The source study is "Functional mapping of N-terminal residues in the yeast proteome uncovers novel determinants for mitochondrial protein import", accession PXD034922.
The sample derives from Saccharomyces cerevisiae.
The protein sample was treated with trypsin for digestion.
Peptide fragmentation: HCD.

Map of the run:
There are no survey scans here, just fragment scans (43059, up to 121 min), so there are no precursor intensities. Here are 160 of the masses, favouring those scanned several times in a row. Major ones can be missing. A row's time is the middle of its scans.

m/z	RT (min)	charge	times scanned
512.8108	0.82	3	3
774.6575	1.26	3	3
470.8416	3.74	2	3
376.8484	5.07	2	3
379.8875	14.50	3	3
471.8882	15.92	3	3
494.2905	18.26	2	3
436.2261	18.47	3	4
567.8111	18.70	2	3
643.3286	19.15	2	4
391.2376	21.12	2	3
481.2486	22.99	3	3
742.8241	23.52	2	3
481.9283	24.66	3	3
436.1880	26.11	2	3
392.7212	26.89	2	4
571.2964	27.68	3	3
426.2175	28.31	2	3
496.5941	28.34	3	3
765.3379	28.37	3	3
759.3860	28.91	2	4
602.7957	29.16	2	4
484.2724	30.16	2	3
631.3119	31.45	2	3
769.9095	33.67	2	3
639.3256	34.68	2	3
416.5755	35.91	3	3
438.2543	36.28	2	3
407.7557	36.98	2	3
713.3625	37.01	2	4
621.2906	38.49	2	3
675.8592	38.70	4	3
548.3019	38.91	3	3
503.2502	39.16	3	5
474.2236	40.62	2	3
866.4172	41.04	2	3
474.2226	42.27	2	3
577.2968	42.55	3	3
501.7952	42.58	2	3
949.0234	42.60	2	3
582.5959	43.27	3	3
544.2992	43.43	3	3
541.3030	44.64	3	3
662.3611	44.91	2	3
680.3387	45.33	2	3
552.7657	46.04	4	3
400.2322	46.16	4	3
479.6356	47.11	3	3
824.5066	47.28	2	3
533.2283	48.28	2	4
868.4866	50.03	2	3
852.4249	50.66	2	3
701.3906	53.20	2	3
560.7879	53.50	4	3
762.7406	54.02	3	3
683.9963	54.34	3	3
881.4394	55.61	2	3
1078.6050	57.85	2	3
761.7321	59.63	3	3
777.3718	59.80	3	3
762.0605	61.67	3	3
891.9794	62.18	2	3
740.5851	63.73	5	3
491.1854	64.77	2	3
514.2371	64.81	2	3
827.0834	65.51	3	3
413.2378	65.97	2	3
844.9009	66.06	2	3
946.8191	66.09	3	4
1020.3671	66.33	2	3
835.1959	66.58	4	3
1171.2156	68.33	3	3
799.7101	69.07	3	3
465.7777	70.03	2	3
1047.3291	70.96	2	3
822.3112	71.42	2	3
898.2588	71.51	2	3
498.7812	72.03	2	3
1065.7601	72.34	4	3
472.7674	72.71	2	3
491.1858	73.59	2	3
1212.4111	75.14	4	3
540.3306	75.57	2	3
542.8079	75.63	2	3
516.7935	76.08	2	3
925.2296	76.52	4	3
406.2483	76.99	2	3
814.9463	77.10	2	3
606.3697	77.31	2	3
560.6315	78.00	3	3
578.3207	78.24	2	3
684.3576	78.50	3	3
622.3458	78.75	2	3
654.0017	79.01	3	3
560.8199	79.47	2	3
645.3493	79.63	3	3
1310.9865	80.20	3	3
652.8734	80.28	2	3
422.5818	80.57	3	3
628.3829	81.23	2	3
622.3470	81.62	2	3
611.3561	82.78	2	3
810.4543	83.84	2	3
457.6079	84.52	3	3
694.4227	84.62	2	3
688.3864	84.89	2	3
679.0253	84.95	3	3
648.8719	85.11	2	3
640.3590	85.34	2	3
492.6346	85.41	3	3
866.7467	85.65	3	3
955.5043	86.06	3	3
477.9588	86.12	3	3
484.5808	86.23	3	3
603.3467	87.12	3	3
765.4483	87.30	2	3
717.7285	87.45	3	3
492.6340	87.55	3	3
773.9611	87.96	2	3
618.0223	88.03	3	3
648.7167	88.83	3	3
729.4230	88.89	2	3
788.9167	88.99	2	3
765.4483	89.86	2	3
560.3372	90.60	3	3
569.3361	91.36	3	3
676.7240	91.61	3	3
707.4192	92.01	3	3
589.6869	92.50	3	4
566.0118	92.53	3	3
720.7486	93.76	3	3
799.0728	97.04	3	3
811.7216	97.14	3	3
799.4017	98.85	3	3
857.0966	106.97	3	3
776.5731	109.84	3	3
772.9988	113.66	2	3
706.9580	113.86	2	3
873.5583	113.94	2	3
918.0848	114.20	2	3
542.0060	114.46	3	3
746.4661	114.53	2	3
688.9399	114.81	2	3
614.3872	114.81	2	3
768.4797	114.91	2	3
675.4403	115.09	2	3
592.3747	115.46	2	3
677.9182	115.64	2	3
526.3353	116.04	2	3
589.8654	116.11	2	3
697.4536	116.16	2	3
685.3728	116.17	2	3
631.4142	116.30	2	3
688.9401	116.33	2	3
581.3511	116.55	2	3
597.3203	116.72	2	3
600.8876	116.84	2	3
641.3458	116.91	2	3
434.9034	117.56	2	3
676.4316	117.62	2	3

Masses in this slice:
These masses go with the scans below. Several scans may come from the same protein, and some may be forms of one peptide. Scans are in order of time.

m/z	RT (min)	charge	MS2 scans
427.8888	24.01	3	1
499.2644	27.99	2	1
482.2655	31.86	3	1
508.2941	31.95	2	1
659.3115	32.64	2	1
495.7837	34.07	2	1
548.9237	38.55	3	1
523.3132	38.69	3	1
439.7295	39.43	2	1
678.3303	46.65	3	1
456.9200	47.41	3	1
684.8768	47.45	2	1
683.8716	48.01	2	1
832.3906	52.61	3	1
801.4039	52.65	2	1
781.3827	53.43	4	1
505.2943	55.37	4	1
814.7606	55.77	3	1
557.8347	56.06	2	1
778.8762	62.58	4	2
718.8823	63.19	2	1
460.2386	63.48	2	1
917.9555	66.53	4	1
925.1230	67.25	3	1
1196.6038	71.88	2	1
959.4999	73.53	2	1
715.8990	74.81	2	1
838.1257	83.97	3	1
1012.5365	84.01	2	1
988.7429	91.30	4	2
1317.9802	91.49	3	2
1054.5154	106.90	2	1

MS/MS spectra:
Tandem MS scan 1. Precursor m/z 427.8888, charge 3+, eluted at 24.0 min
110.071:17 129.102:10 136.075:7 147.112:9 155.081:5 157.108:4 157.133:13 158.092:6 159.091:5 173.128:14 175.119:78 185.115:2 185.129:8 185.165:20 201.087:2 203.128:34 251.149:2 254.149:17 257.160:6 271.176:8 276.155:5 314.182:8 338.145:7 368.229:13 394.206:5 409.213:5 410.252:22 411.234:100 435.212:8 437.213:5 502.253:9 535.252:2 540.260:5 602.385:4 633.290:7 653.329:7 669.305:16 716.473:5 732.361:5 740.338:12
Peptide call: VIAEHVMPEEK
Match confidence: very high, 99%
From: Target of rapamycin complex 1 subunit TCO89 (TCO89, Q08921)
Peak labels: a2 at 185.165 | Imm-H at 110.071 | y1-H2O at 129.102 | y1 at 147.112 | y4 at 502.253 | y7²⁺ at 435.212 | y5 at 633.290 | y2 at 276.155 | y6 at 732.361 | y9²⁺ at 535.252

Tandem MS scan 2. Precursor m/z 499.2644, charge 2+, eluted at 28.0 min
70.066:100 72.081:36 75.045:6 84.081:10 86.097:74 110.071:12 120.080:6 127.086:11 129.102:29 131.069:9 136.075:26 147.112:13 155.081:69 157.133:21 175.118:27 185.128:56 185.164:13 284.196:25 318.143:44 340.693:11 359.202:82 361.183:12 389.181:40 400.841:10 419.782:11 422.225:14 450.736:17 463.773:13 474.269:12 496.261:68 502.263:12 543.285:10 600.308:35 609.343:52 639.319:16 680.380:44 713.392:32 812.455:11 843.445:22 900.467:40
Peptide call: PGYALHPSR
Match confidence: very high, 99%
From: Transposon Ty1-ER1 Gag-Pol polyprotein (TY1B-ER1, Q03612) (or a close relative)
Peak labels: Imm-P at 70.066 | y3 at 359.202 | Imm-L/I at 86.097 | b2 at 155.081 | y4 at 496.261 | internal AL at 185.128 | y5 at 609.343 | b3 at 318.143 | y6 at 680.380 | y8 at 900.467 | b4 at 389.181 | y1 at 175.118 | Imm-Y at 136.075 | y7 at 843.445 | internal AL-CO at 157.133 | y8²⁺ at 450.736 | b6 at 639.319 | y7²⁺ at 422.225 | a5 at 474.269 | a4 at 361.183 | b5 at 502.263 | Imm-H at 110.071 | a2 at 127.086 | y6²⁺ at 340.693

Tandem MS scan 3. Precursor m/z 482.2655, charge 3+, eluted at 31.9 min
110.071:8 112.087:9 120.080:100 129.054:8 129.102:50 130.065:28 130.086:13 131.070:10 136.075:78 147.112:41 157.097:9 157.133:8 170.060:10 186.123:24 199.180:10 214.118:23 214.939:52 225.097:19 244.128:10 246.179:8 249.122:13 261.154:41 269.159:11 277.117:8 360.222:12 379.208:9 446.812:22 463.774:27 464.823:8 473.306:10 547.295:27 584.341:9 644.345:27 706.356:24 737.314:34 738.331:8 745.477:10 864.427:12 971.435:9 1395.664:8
Peptide call: FESHQASVVLTVK
Match confidence: high, 90%
From: Suppressor of yeast profilin deletion (SYP1, P25623)
Peak labels: Imm-F at 120.080 | y1-H2O at 129.102 | y1 at 147.112 | y1-NH3 at 130.086 | a2 at 249.122 | y7 at 745.477 | y2 at 246.179 | Imm-H at 110.071 | b2 at 277.117

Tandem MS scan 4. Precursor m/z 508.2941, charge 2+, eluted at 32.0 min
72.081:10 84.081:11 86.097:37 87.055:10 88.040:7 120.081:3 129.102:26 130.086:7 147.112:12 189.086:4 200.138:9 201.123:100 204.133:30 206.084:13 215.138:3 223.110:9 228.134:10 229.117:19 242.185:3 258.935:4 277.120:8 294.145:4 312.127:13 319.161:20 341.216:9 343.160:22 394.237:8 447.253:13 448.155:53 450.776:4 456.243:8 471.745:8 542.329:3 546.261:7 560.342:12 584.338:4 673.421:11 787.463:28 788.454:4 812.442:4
Peptide call: DINLLKN(+0.98)GK
Match confidence: very high, 99%
From: Single-stranded DNA-binding protein RIM1, mitochondrial (RIM1, P32445)
Peak labels: a2 at 201.123 | Imm-L/I at 86.097 | y2 at 204.133 | y7 at 787.463 | y1-H2O at 129.102 | b3 at 343.160 | y3 at 319.161 | b2 at 229.117 | y4 at 447.253 | y5 at 560.342 | y1 at 147.112 | y6 at 673.421 | Imm-K-NH3 at 84.081 | internal IN at 228.134 | Imm-N at 87.055 | internal IN-CO at 200.138 | internal INL at 341.216 | y7²⁺ at 394.237 | b4 at 456.243 | y1-NH3 at 130.086 | a1 at 88.040 | y8²⁺ at 450.776 | b7 at 812.442 | internal LK at 242.185

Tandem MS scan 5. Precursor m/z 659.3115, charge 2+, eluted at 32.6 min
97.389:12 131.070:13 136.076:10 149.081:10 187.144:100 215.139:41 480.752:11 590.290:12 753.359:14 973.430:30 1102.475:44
Peptide call: TLEGYYQETGR picked at isotope +1
Match confidence: high, 90%
From: ATP-dependent helicase SGS1 (SGS1, P35187)
Peak labels: a2 at 187.144 | y9 at 1102.475 | b2 at 215.139 | y8 at 973.430 | y6 at 753.359 | y5 at 590.290 | Imm-Y at 136.076

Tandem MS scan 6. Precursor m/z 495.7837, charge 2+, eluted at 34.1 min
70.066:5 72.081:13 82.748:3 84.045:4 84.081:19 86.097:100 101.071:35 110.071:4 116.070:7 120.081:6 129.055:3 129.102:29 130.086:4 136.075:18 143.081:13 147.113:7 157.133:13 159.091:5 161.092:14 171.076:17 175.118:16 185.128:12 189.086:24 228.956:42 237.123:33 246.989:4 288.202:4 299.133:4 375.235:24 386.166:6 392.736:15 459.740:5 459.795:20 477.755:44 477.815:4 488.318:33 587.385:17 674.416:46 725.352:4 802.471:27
Peptide call: STQSVLSLR
Match confidence: very high, 99%
From: Target of rapamycin complex 1 subunit TCO89 (TCO89, Q08921)
Peak labels: Imm-L/I at 86.097 | y6 at 674.416 | Imm-Q at 101.071 | y4 at 488.318 | y7 at 802.471 | y3 at 375.235 | b2 at 189.086 | y5 at 587.385 | b2-H2O at 171.076 | y1 at 175.118 | y7-H2O²⁺ at 392.736 | a2 at 161.092 | Imm-V at 72.081 | b4-H2O at 386.166 | Imm-Q-NH3 at 84.045 | b3-H2O at 299.133 | y2 at 288.202

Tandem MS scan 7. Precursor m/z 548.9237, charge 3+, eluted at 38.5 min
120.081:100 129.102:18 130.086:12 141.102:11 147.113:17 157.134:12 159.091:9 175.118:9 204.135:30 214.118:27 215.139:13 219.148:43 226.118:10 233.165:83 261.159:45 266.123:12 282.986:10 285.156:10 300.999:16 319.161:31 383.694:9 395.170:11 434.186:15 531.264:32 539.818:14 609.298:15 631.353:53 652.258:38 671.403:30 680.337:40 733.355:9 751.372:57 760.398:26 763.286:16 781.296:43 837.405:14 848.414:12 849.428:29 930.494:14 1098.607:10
Peptide call: HQETLAAIESMDN(+0.98)GK
Match confidence: very high, 99%
From: Aldehyde dehydrogenase 5, mitochondrial (ALD5, P40047)
Peak labels: b7 at 751.372 | y7 at 781.296 | b6 at 680.337 | y6 at 652.258 | y3 at 319.161 | y2 at 204.135 | y1-H2O at 129.102 | y1 at 147.113 | y7-H2O at 763.286 | y4 at 434.186 | b5 at 609.298 | b2 at 266.123 | y1-NH3 at 130.086 | b3 at 395.170 | b7-H2O at 733.355

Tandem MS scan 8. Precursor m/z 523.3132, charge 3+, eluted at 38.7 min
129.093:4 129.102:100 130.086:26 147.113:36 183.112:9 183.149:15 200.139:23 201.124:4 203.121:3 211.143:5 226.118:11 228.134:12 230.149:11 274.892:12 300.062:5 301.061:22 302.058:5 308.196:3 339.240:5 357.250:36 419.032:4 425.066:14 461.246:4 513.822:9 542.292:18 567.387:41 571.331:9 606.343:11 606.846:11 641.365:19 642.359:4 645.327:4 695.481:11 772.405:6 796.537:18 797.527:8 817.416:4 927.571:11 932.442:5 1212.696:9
Peptide call: KNIADVMTKPLPIK
Match confidence: very high, 99%
From: Transposon Ty1-ER1 Gag-Pol polyprotein (TY1B-ER1, Q03612) (or a close relative)
Peak labels: y1-H2O at 129.102 | y5 at 567.387 | y3 at 357.250 | y1 at 147.113 | y1-NH3 at 130.086 | internal NI-CO at 200.139 | b6 at 641.365 | y7 at 796.537 | b5 at 542.292 | internal PL-CO at 183.149 | internal NI at 228.134 | y6 at 695.481 | y11²⁺ at 606.846 | b2-NH3 at 226.118 | internal TK at 230.149 | y8 at 927.571 | b11²⁺ at 606.343 | y10²⁺ at 571.331 | y9²⁺ at 513.822 | y11 at 1212.696 | b7 at 772.405 | internal PL at 211.143 | y3-H2O at 339.240 | internal PLP at 308.196

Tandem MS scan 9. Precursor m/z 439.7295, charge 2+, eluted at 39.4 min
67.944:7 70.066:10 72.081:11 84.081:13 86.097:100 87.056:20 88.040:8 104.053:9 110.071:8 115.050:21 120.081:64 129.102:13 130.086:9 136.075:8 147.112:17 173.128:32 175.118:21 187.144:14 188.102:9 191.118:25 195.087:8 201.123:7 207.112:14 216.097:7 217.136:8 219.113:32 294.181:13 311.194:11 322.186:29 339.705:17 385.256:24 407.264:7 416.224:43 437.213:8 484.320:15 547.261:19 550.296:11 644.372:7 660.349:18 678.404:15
Peptide call: FAIMPGSR
Match confidence: high, 95%
From: Pre-mRNA-splicing factor CWC26 (BUD13, P46947)
Peak labels: Imm-L/I at 86.097 | Imm-F at 120.081 | y4 at 416.224 | b2 at 219.113 | a2 at 191.118 | y1 at 175.118 | y5 at 547.261 | y6 at 660.349 | Imm-P at 70.066 | Imm-M at 104.053

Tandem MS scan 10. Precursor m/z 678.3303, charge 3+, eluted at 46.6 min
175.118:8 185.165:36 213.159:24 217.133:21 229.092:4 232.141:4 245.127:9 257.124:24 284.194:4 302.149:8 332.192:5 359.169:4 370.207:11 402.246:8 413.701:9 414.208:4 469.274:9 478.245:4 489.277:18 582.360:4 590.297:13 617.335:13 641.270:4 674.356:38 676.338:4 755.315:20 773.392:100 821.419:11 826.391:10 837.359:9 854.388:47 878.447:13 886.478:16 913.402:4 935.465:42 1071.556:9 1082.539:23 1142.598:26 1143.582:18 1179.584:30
Peptide call: NNFHQNVPFGGFGQSGIGR
Match confidence: very high, 99%
From: Aldehyde dehydrogenase 5, mitochondrial (ALD5, P40047)
Peak labels: b7 at 854.388 | y10 at 935.465 | y7 at 674.356 | y12 at 1179.584 | y11 at 1082.539 | internal PF-CO at 217.133 | b6 at 755.315 | y5 at 489.277 | y9 at 878.447 | y6 at 617.335 | y12²⁺ at 590.297 | y8 at 821.419 | a7 at 826.391 | b7-NH3 at 837.359 | internal PF at 245.127 | internal PFG at 302.149 | y4 at 402.246 | y1 at 175.118 | b5 at 641.270 | internal PFGG at 359.169 | y2 at 232.141 | b2 at 229.092

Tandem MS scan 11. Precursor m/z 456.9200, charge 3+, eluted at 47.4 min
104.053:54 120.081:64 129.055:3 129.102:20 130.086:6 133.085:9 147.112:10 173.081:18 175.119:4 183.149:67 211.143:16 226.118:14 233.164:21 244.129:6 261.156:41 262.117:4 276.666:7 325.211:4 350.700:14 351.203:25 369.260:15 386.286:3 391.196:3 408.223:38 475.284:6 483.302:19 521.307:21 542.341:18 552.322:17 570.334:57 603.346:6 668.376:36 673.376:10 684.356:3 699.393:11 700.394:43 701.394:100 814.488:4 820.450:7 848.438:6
Peptide call: RVINSMFIFNK
Match confidence: very high, 99%
From: Transposon Ty1-ER1 Gag-Pol polyprotein (TY1B-ER1, Q03612) (or a close relative)
Peak labels: b2-NH3²⁺ at 120.081 | b5 at 570.334 | Imm-M at 104.053 | y2 at 261.156 | y3 at 408.223 | y5 at 668.376 | y4 at 521.307 | y1-H2O at 129.102 | b4 at 483.302 | a5 at 542.341 | b5-H2O at 552.322 | b3 at 369.260 | y1 at 147.112 | a7 at 820.450 | b5-H2O²⁺ at 276.666 | b7 at 848.438 | y1-NH3 at 130.086 | y2-NH3 at 244.129 | internal FN at 262.117 | y3-NH3 at 391.196

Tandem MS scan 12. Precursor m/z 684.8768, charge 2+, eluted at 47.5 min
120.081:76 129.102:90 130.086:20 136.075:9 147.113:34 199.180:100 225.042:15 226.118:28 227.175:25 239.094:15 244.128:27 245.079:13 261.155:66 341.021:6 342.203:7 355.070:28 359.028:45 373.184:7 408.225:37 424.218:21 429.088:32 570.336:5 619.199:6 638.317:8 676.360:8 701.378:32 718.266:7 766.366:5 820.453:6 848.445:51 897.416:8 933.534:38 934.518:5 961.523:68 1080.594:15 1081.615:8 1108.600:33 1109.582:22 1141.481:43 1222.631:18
Same neutral mass as scan 11, at another charge and at about the same time. Shared peaks include that scan's b5, b7, y1, y2 and y3.
Peptide call: RVINSMFIFNK
Match confidence: very high, 99%
From: Transposon Ty1-ER1 Gag-Pol polyprotein (TY1B-ER1, Q03612) (or a close relative)
Peak labels: y1-H2O at 129.102 | Imm-F at 120.081 | b8 at 961.523 | y2 at 261.155 | b7 at 848.445 | a8 at 933.534 | y3 at 408.225 | y1 at 147.113 | b9 at 1108.600 | b6 at 701.378 | y2-NH3 at 244.128 | y1-NH3 at 130.086 | b10 at 1222.631 | precursor-NH3²⁺ at 676.360 | a7 at 820.453 | b5 at 570.336

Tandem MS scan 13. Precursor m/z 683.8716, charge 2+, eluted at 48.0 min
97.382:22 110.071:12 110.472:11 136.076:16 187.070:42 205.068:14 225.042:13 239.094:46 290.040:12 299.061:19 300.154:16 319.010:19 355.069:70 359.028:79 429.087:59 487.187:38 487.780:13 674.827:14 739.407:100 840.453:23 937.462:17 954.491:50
Peptide call: EGLLNTPPIEGAR
Match confidence: high, 90%
From: 1-phosphatidylinositol 3-phosphate 5-kinase FAB1 (FAB1, P34756)
Peak labels: y7 at 739.407 | y9 at 954.491 | b2 at 187.070 | y8 at 840.453 | y9-NH3 at 937.462 | b3 at 300.154

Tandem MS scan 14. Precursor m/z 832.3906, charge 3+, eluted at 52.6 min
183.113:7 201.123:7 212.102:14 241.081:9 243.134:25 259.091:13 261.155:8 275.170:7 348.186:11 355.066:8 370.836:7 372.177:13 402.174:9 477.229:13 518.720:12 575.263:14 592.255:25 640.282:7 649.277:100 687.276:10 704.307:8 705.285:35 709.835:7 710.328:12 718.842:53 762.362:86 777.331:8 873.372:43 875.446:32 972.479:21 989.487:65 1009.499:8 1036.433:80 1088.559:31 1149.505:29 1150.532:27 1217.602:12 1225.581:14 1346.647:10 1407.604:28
Peptide call: TYHSSEPAYIEEVNLIGDESNK
Match confidence: very high, 99%
From: DNA-directed RNA polymerase I subunit RPA135 (RPA135, P22138)
Peak labels: y6 at 649.277 | y7 at 762.362 | b9 at 1036.433 | y9 at 989.487 | b8 at 873.372 | b6 at 705.285 | y8 at 875.446 | y10 at 1088.559 | b12 at 1407.604 | internal IE at 243.134 | y5 at 592.255 | b10²⁺ at 575.263 | internal EE at 259.091 | y4 at 477.229 | internal IEE at 372.177 | b9²⁺ at 518.720 | y11 at 1217.602 | y3 at 348.186 | y12 at 1346.647 | b6-H2O at 687.276 | b3 at 402.174 | internal EE-H2O at 241.081 | b12²⁺ at 704.307 | y2 at 261.155

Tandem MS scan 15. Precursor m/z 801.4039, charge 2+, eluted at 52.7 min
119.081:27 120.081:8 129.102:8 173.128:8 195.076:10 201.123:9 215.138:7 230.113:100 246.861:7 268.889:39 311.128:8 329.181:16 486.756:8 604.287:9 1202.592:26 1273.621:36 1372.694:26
Peptide call: TQVADIQELDNDLK
Match confidence: high, 90%
From: ATP-dependent helicase SGS1 (SGS1, P35187)
Peak labels: b2 at 230.113 | y11 at 1273.621 | y12 at 1372.694 | y10 at 1202.592 | b3 at 329.181 | y5 at 604.287 | y1-H2O at 129.102

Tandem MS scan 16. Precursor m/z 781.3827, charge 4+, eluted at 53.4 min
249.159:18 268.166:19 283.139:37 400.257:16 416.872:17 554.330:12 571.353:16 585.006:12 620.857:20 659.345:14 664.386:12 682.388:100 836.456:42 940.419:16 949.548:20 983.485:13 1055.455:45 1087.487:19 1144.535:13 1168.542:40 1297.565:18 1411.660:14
Peptide call: KLSAPGQPGLYIDQDELEIDEDEYKEK
Match confidence: high, 90%
From: Transposon Ty1-ER1 Gag-Pol polyprotein (TY1B-ER1, Q03612) (or a close relative)
Peak labels: b7 at 682.388 | y8 at 1055.455 | b9 at 836.456 | y9 at 1168.542 | internal PGQ at 283.139 | b10 at 949.548 | internal PGL at 268.166 | y17²⁺ at 1087.487 | y10 at 1297.565 | b5²⁺ at 249.159 | y7 at 940.419 | b4 at 400.257 | internal PGLYID at 659.345 | b6 at 554.330 | b7-H2O at 664.386

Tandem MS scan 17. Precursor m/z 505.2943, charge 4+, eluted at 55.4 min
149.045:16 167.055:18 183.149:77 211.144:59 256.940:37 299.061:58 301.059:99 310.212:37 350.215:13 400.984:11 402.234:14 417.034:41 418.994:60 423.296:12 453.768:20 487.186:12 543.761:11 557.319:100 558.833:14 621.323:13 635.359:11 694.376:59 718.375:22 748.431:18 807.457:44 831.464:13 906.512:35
Peptide call: YSIKEPIAPIVIHPVWR
Match confidence: very high, 99%
From: Suppressor of yeast profilin deletion (SYP1, P25623)
Peak labels: y4 at 557.319 | y5 at 694.376 | y6 at 807.457 | internal PIV at 310.212 | b6 at 718.375 | y7²⁺ at 453.768 | y9²⁺ at 558.833 | internal VIH at 350.215 | b7 at 831.464 | b5 at 621.323 | internal PIVI at 423.296

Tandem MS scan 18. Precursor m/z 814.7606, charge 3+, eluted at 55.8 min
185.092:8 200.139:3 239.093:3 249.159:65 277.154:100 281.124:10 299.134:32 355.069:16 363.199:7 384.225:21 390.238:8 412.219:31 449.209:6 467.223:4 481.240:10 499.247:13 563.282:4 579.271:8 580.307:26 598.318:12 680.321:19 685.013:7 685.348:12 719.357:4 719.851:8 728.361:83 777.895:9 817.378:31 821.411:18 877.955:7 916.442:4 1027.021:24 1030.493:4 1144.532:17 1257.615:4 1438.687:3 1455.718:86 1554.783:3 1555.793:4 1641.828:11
Peptide call: YLLPSNISVPTINNVHTSESTR
Match confidence: very high, 99%
From: Transposon Ty1-ER1 Gag-Pol polyprotein (TY1B-ER1, Q03612) (or a close relative)
Peak labels: b2 at 277.154 | y13 at 1455.718 | y13²⁺ at 728.361 | a2 at 249.159 | internal PSN at 299.134 | y7 at 817.378 | internal LPSN at 412.219 | y19²⁺ at 1027.021 | y6 at 680.321 | y15²⁺ at 821.411 | y10 at 1144.532 | internal PSNIS at 499.247 | internal PSNISV at 598.318 | y19³⁺ isotope at 685.348 | y15 at 1641.828 | internal PSN-H2O at 281.124 | y14²⁺ at 777.895 | internal PS at 185.092 | b3 at 390.238 | y13-NH3²⁺ at 719.851 | y5 at 579.271 | y16²⁺ at 877.955 | y19³⁺ at 685.013 | y3 at 363.199 | y9 at 1030.493 | y11 at 1257.615 | y13-H2O²⁺ at 719.357 | y14 isotope at 1555.793 | y8 at 916.442 | y13-NH3 at 1438.687 | y14 at 1554.783

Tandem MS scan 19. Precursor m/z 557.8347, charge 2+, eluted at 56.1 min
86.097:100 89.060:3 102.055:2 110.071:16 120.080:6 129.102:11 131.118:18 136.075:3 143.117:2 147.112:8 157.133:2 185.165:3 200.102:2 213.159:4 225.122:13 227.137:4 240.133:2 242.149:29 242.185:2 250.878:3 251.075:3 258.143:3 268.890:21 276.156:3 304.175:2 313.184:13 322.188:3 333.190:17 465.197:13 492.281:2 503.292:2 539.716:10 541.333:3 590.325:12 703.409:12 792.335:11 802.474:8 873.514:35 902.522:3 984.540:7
Peptide call: IQAVLSGIWK
Match confidence: very high, 99%
From: Target of rapamycin complex 1 subunit TCO89 (TCO89, Q08921)
Peak labels: Imm-L/I at 86.097 | y8 at 873.514 | b2 at 242.149 | y2 at 333.190 | b3 at 313.184 | b2-NH3 at 225.122 | y5 at 590.325 | y6 at 703.409 | y1-H2O at 129.102 | y7 at 802.474 | y1 at 147.112 | y9-NH3 at 984.540 | internal VL at 213.159 | internal LSG at 258.143 | internal VL-CO at 185.165 | internal LSG-H2O at 240.133 | y4 at 503.292 | y9-H2O²⁺ at 492.281 | internal QA at 200.102

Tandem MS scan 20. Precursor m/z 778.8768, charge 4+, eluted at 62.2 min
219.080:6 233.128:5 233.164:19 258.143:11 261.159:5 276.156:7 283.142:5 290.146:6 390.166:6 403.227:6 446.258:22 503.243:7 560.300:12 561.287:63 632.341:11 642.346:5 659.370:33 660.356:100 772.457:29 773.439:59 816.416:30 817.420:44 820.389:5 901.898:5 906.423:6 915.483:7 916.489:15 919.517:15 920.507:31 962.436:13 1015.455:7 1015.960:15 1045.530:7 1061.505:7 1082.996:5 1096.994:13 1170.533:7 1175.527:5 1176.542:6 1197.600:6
Peptide call: MSPYELVQHKEESDEIGGYFIVN(+0.98)GIEK
Match confidence: high, 90%
From: DNA-directed RNA polymerase I subunit RPA135 (RPA135, P22138)
Peak labels: y6 at 660.356 | y5 at 561.287 | y7 at 773.439 | y8 at 920.507 | y4 at 446.258 | internal FI-CO at 233.164 | b18²⁺ isotope at 1015.960 | b19²⁺ at 1096.994 | y2-H2O at 258.143 | b18²⁺ at 1015.455 | y2 at 276.156 | b20²⁺ at 1170.533 | y11 at 1197.600 | b2 at 219.080 | internal PYE at 390.166 | b7 at 820.389 | y6-H2O at 642.346 | internal FI at 261.159 | b15²⁺ at 901.898

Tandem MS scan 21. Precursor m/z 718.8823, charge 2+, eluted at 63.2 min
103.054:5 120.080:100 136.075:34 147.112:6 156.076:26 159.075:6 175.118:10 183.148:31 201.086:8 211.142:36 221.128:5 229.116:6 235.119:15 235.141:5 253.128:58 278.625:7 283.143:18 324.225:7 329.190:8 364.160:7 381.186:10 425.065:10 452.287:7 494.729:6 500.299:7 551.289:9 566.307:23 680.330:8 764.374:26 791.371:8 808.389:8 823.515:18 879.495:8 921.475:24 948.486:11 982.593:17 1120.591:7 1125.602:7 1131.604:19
Peptide call: SAFPLLQEAVQPH
Match confidence: very high, 99%
From: DNA-directed RNA polymerase I subunit RPA135 (RPA135, P22138)
Peak labels: Imm-F at 120.080 | y2 at 253.128 | internal PL at 211.142 | internal PL-CO at 183.148 | y1 at 156.076 | y8 at 921.475 | y10²⁺ at 566.307 | y10 at 1131.604 | y2-H2O at 235.119 | y3 at 381.186 | y5 at 551.289 | y6 at 680.330 | y7-NH3 at 791.371 | y7 at 808.389 | internal EA at 201.086 | internal PLL at 324.225 | y3-NH3 at 364.160 | internal PLLQ at 452.287 | b2 at 159.075

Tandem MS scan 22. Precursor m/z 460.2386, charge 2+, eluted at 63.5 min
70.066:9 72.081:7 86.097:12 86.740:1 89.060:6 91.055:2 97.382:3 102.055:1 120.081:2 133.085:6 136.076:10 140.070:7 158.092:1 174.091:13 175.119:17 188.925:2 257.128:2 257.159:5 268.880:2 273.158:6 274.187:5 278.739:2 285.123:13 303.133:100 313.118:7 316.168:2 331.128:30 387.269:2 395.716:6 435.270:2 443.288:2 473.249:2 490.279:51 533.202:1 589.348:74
Peptide call: unassigned

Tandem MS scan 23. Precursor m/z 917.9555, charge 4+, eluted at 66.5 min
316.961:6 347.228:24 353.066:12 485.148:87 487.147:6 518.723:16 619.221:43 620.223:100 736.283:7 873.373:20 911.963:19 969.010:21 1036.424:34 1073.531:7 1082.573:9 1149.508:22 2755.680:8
Relative to scan 14, the neutral mass is about 1173.64 Da heavier. Recurring here: scan 14's b8, b9 and b9²⁺.
Peptide call: TYHSSEPAYIEEVNLIGDESNKFQELQTVSIK
Match confidence: low, 60%
From: DNA-directed RNA polymerase I subunit RPA135 (RPA135, P22138), if the peptide is right
Peak labels: b9 at 1036.424 | y3 at 347.228 | b10 at 1149.508 | b8 at 873.373 | y16²⁺ at 911.963 | b9²⁺ at 518.723

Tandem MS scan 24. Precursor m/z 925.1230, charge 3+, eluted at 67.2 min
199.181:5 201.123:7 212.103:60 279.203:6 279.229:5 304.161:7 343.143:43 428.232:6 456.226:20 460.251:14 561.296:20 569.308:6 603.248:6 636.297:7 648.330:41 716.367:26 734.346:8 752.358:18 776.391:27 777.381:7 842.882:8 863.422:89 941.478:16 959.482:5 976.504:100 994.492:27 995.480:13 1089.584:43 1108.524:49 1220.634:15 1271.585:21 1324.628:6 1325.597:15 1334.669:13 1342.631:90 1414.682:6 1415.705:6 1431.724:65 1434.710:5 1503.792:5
Peptide call: DIEGHSLLENYAPNMILSQSTGVER
Match confidence: very high, 99%
From: Target of rapamycin complex 1 subunit TCO89 (TCO89, Q08921)
Peak labels: y9 at 976.504 | b12 at 1342.631 | y8 at 863.422 | y13 at 1431.724 | internal PN at 212.103 | b10 at 1108.524 | internal PNM at 343.143 | y10 at 1089.584 | y6 at 648.330 | b9 at 994.492 | y7 at 776.391 | y13²⁺ at 716.367 | b11 at 1271.585 | y5 at 561.296 | internal PNMI at 456.226 | b7 at 752.358 | b12-NH3 at 1325.597 | y11 at 1220.634 | y4 at 460.251 | y12 at 1334.669 | b7-H2O at 734.346 | b15²⁺ at 842.882 | a2 at 201.123 | b11²⁺ at 636.297 | y2 at 304.161 | internal PNMIL at 569.308 | y13-NH3 at 1414.682 | b12-H2O at 1324.628 | y9-NH3 at 959.482

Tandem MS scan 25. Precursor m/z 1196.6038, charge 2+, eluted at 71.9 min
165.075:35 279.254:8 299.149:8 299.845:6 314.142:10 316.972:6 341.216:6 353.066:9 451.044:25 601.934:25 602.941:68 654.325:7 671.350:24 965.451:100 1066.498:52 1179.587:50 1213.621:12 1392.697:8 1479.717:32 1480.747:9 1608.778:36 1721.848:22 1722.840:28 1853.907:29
Peptide call: ILNAQMIESNVLTPQEMSAFR
Match confidence: high, 90%
From: Suppressor of yeast profilin deletion (SYP1, P25623)
Peak labels: y8 at 965.451 | y9 at 1066.498 | y10 at 1179.587 | y14 at 1608.778 | y13 at 1479.717 | y15 isotope at 1722.840 | b6 at 671.350 | y15 at 1721.848 | b11 at 1213.621 | y12 at 1392.697 | b6-NH3 at 654.325 | b3 at 341.216

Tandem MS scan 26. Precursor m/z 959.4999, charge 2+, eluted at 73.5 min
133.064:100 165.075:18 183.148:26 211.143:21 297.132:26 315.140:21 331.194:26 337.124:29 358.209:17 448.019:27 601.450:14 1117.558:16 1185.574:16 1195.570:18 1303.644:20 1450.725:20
Peptide call: GSLPIFWEQDTSLISPK
Match confidence: high, 90%
From: Polyphosphatidylinositol phosphatase INP52 (INP52, P50942)
Peak labels: y3 at 331.194 | y12 at 1450.725 | y11 at 1303.644 | y10 at 1117.558

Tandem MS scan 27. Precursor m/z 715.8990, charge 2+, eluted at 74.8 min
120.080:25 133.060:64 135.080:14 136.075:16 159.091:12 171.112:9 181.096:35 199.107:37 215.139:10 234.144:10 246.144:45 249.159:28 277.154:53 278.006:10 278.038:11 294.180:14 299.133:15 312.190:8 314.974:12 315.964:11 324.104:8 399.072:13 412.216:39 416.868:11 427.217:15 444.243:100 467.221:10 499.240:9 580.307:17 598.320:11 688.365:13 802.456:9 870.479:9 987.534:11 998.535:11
Against scan 18, this peptide measures about 1011.48 Da lighter. Recurring here: that scan's b2. Shifted by that mass: that scan's y10 to 133.060 (y1 here), y11 to 246.144 (y2 here), y13 to 444.243 (y4 here).
Peptide call: YLLPSNISVPTIN
Match confidence: high, 90%
From: Transposon Ty1-ER1 Gag-Pol polyprotein (TY1B-ER1, Q03612) (or a close relative)
Peak labels: y4 at 444.243 | y1 at 133.060 | b2 at 277.154 | y2 at 246.144 | internal LPSN at 412.216 | internal PT at 199.107 | internal PT-H2O at 181.096 | a2 at 249.159 | Imm-Y at 136.075 | internal PSN at 299.133 | y4-NH3 at 427.217 | internal PTI-H2O at 294.180 | b6 at 688.365 | internal PSNISV at 598.320 | internal TI at 215.139 | internal PT-CO at 171.112 | internal PTI at 312.190

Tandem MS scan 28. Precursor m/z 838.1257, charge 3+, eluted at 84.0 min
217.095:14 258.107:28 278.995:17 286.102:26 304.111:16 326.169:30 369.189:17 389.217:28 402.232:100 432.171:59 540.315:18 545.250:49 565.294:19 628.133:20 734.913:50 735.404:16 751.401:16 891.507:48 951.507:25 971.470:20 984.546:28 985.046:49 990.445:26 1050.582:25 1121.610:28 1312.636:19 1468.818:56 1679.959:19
Peptide call: SSEQLWSLLPLHAVLSSVYPASK
Match confidence: high, 90%
From: Replication factor C subunit 1 (RFC1, P38630)
Peak labels: y4 at 402.232 | b4 at 432.171 | y14 at 1468.818 | y14²⁺ at 734.913 | b5 at 545.250 | y18²⁺ isotope at 985.046 | y17²⁺ at 891.507 | internal EQ at 258.107 | y18²⁺ at 984.546 | y11 at 1121.610 | b3-H2O at 286.102 | y10 at 1050.582 | y9 at 951.507 | y5 at 565.294 | b3 at 304.111 | y7 at 751.401

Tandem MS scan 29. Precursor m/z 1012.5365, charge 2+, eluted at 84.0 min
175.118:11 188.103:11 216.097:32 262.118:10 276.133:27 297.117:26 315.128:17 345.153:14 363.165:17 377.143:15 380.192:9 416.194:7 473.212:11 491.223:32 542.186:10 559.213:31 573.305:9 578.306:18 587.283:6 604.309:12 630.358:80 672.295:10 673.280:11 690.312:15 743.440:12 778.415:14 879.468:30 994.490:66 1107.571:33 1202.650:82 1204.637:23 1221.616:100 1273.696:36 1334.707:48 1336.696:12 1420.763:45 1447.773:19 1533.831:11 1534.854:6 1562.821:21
Peptide call: NTFQIFAPSQFLPTWVK
Match confidence: very high, 99%
From: Transposon Ty1-ER1 Gag-Pol polyprotein (TY1B-ER1, Q03612) (or a close relative)
Peak labels: y10 at 1202.650 | y5 at 630.358 | y12 at 1420.763 | y11 at 1273.696 | b2 at 216.097 | b4 at 491.223 | internal FQ at 276.133 | b3 at 363.165 | b3-H2O at 345.153 | b5 at 604.309 | y6 at 743.440 | a2 at 188.103 | b4-H2O at 473.212 | y13 at 1533.831 | internal PSQFL at 573.305 | b5-NH3 at 587.283

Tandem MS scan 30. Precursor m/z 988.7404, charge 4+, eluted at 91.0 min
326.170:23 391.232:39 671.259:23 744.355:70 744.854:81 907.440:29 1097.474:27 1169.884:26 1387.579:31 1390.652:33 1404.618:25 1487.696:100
Peptide call: TPTTVSEQNTEESIIADLPLPDLPPESPTEFPDPFK
Match confidence: low, 60%
From: Transposon Ty1-ER1 Gag-Pol polyprotein (TY1B-ER1, Q03612) (or a close relative), if the peptide is right
Peak labels: y13 at 1487.696 | y13²⁺ isotope at 744.854 | y13²⁺ at 744.355 | y3 at 391.232 | y12 at 1390.652 | b13-NH3 at 1387.579 | b13 at 1404.618 | internal DLP at 326.170

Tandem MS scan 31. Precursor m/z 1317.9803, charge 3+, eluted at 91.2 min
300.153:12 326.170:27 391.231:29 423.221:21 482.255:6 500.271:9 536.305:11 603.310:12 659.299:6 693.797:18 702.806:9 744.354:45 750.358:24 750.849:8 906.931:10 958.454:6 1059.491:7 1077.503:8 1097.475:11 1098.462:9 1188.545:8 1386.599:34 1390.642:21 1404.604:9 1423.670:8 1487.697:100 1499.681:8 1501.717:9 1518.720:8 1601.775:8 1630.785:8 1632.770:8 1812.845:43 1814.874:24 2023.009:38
Peptide call: TPTTVSEQNTEESIIADLPLPDLPPESPTEFPDPFK
Match confidence: high, 90%
From: Transposon Ty1-ER1 Gag-Pol polyprotein (TY1B-ER1, Q03612) (or a close relative)
Peak labels: y13 at 1487.697 | y13²⁺ at 744.354 | y16 at 1812.845 | y18 at 2023.009 | b13-H2O at 1386.599 | y3 at 391.231 | internal DLP at 326.170 | internal PLPD at 423.221 | y12 at 1390.642 | b3 at 300.153 | y5 at 603.310 | internal PLPDL at 536.305 | y16²⁺ at 906.931 | b13 at 1404.604 | b5 at 500.271 | b11 at 1188.545 | b14-H2O at 1499.681 | b15 at 1630.785 | y9 at 1077.503 | b10 at 1059.491 | b9 at 958.454 | b5-H2O at 482.255

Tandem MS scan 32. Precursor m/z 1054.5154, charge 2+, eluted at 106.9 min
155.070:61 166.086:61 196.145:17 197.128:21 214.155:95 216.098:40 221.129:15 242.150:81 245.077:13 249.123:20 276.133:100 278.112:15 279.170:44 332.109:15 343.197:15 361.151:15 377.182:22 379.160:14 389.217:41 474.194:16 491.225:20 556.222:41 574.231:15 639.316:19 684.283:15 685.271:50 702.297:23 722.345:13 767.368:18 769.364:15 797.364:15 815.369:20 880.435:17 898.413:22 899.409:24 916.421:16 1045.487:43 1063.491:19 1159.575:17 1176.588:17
Peptide call: QITDDELTFLYNTFQIF
Match confidence: very high, 99%
From: Transposon Ty1-ER1 Gag-Pol polyprotein (TY1B-ER1, Q03612) (or a close relative)
Peak labels: internal FQ at 276.133 | a2 at 214.155 | b2 at 242.150 | y1 at 166.086 | b6-NH3 at 685.271 | y2 at 279.170 | b9-H2O at 1045.487 | y3-H2O at 389.217 | b5-NH3 at 556.222 | internal NT at 216.098 | b8-NH3 at 899.409 | b6 at 702.297 | internal TFQ at 377.182 | b8-H2O at 898.413 | internal NTFQ at 491.225 | internal TF at 249.123 | b7 at 815.369 | b9 at 1063.491 | b10 at 1176.588 | b8 at 916.421 | b3 at 343.197 | b6-H2O at 684.283 | internal TF-CO at 221.129 | b7-H2O at 797.364 | internal YN at 278.112 | internal TDD at 332.109 | internal YNT-H2O at 361.151 | internal YNT at 379.160 | internal DE at 245.077

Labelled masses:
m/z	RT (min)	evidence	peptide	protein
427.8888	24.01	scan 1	VIAEHVMPEEK	TCO89
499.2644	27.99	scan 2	PGYALHPSR	TY1B-ER1 (or a close relative)
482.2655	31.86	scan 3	FESHQASVVLTVK	SYP1
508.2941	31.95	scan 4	DINLLKN(+0.98)GK	RIM1
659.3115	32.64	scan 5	TLEGYYQETGR picked at isotope +1	SGS1
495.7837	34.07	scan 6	STQSVLSLR	TCO89
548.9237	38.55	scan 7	HQETLAAIESMDN(+0.98)GK	ALD5
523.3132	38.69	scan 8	KNIADVMTKPLPIK	TY1B-ER1 (or a close relative)
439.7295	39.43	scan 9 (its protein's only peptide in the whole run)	FAIMPGSR	BUD13 (rests on one peptide)
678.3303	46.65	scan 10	NNFHQNVPFGGFGQSGIGR	ALD5
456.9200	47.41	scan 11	RVINSMFIFNK	TY1B-ER1 (or a close relative)
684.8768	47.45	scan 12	RVINSMFIFNK	TY1B-ER1 (or a close relative)
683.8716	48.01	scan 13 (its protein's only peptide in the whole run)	EGLLNTPPIEGAR	FAB1 (rests on one peptide)
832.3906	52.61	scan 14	TYHSSEPAYIEEVNLIGDESNK	RPA135
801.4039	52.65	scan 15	TQVADIQELDNDLK	SGS1
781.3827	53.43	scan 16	KLSAPGQPGLYIDQDELEIDEDEYKEK	TY1B-ER1 (or a close relative)
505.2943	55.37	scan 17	YSIKEPIAPIVIHPVWR	SYP1
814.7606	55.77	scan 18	YLLPSNISVPTINNVHTSESTR	TY1B-ER1 (or a close relative)
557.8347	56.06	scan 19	IQAVLSGIWK	TCO89
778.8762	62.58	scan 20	MSPYELVQHKEESDEIGGYFIVN(+0.98)GIEK	RPA135
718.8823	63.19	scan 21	SAFPLLQEAVQPH	RPA135
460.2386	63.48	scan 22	unlabelled	-
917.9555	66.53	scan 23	TYHSSEPAYIEEVNLIGDESNKFQELQTVSIK (uncertain)	RPA135, if the peptide is right
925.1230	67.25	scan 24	DIEGHSLLENYAPNMILSQSTGVER	TCO89
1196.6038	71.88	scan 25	ILNAQMIESNVLTPQEMSAFR	SYP1
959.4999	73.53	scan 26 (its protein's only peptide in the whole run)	GSLPIFWEQDTSLISPK	INP52 (rests on one peptide)
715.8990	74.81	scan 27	YLLPSNISVPTIN	TY1B-ER1 (or a close relative)
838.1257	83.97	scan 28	SSEQLWSLLPLHAVLSSVYPASK	RFC1
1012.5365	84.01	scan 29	NTFQIFAPSQFLPTWVK	TY1B-ER1 (or a close relative)
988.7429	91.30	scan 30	TPTTVSEQNTEESIIADLPLPDLPPESPTEFPDPFK (uncertain)	TY1B-ER1 (or a close relative), if the peptide is right
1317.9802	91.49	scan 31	TPTTVSEQNTEESIIADLPLPDLPPESPTEFPDPFK	TY1B-ER1 (or a close relative)
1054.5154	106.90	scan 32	QITDDELTFLYNTFQIF	TY1B-ER1 (or a close relative)

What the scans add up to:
- Scans 1, 6, 19 and 24: 4 peptides of Target of rapamycin complex 1 subunit TCO89 (TCO89, Q08921). These scans cover residues 138-146, 180-190, 392-416 and 710-719 of its 799 residues.
- Scans 2, 8, 11, 12, 16, 18, 27, 29, 31 and 32: 9 peptides of Transposon Ty1-ER1 Gag-Pol polyprotein (TY1B-ER1, Q03612). These scans cover residues 211-238, 570-591, 857-865, 1114-1149, 1282-1292, 1506-1532 and 1731-1744 of its 1755 residues. Each could also come from a close relative. Scan 30 may belong here too.
- Scans 3, 17 and 25: 3 peptides of Suppressor of yeast profilin deletion (SYP1, P25623). These scans cover residues 70-90 and 701-730 of its 870 residues.
- Scans 5 and 15: 2 peptides of ATP-dependent helicase SGS1 (SGS1, P35187). These scans cover residues 585-598 and 980-990 of its 1447 residues.
- Scans 7 and 10: 2 peptides of Aldehyde dehydrogenase 5, mitochondrial (ALD5, P40047). These scans cover residues 120-134 and 477-495 of its 520 residues.
- Scans 14, 20 and 21: 3 peptides of DNA-directed RNA polymerase I subunit RPA135 (RPA135, P22138). These scans cover residues 33-45, 175-201 and 873-894 of its 1203 residues. Scan 23 may belong here too.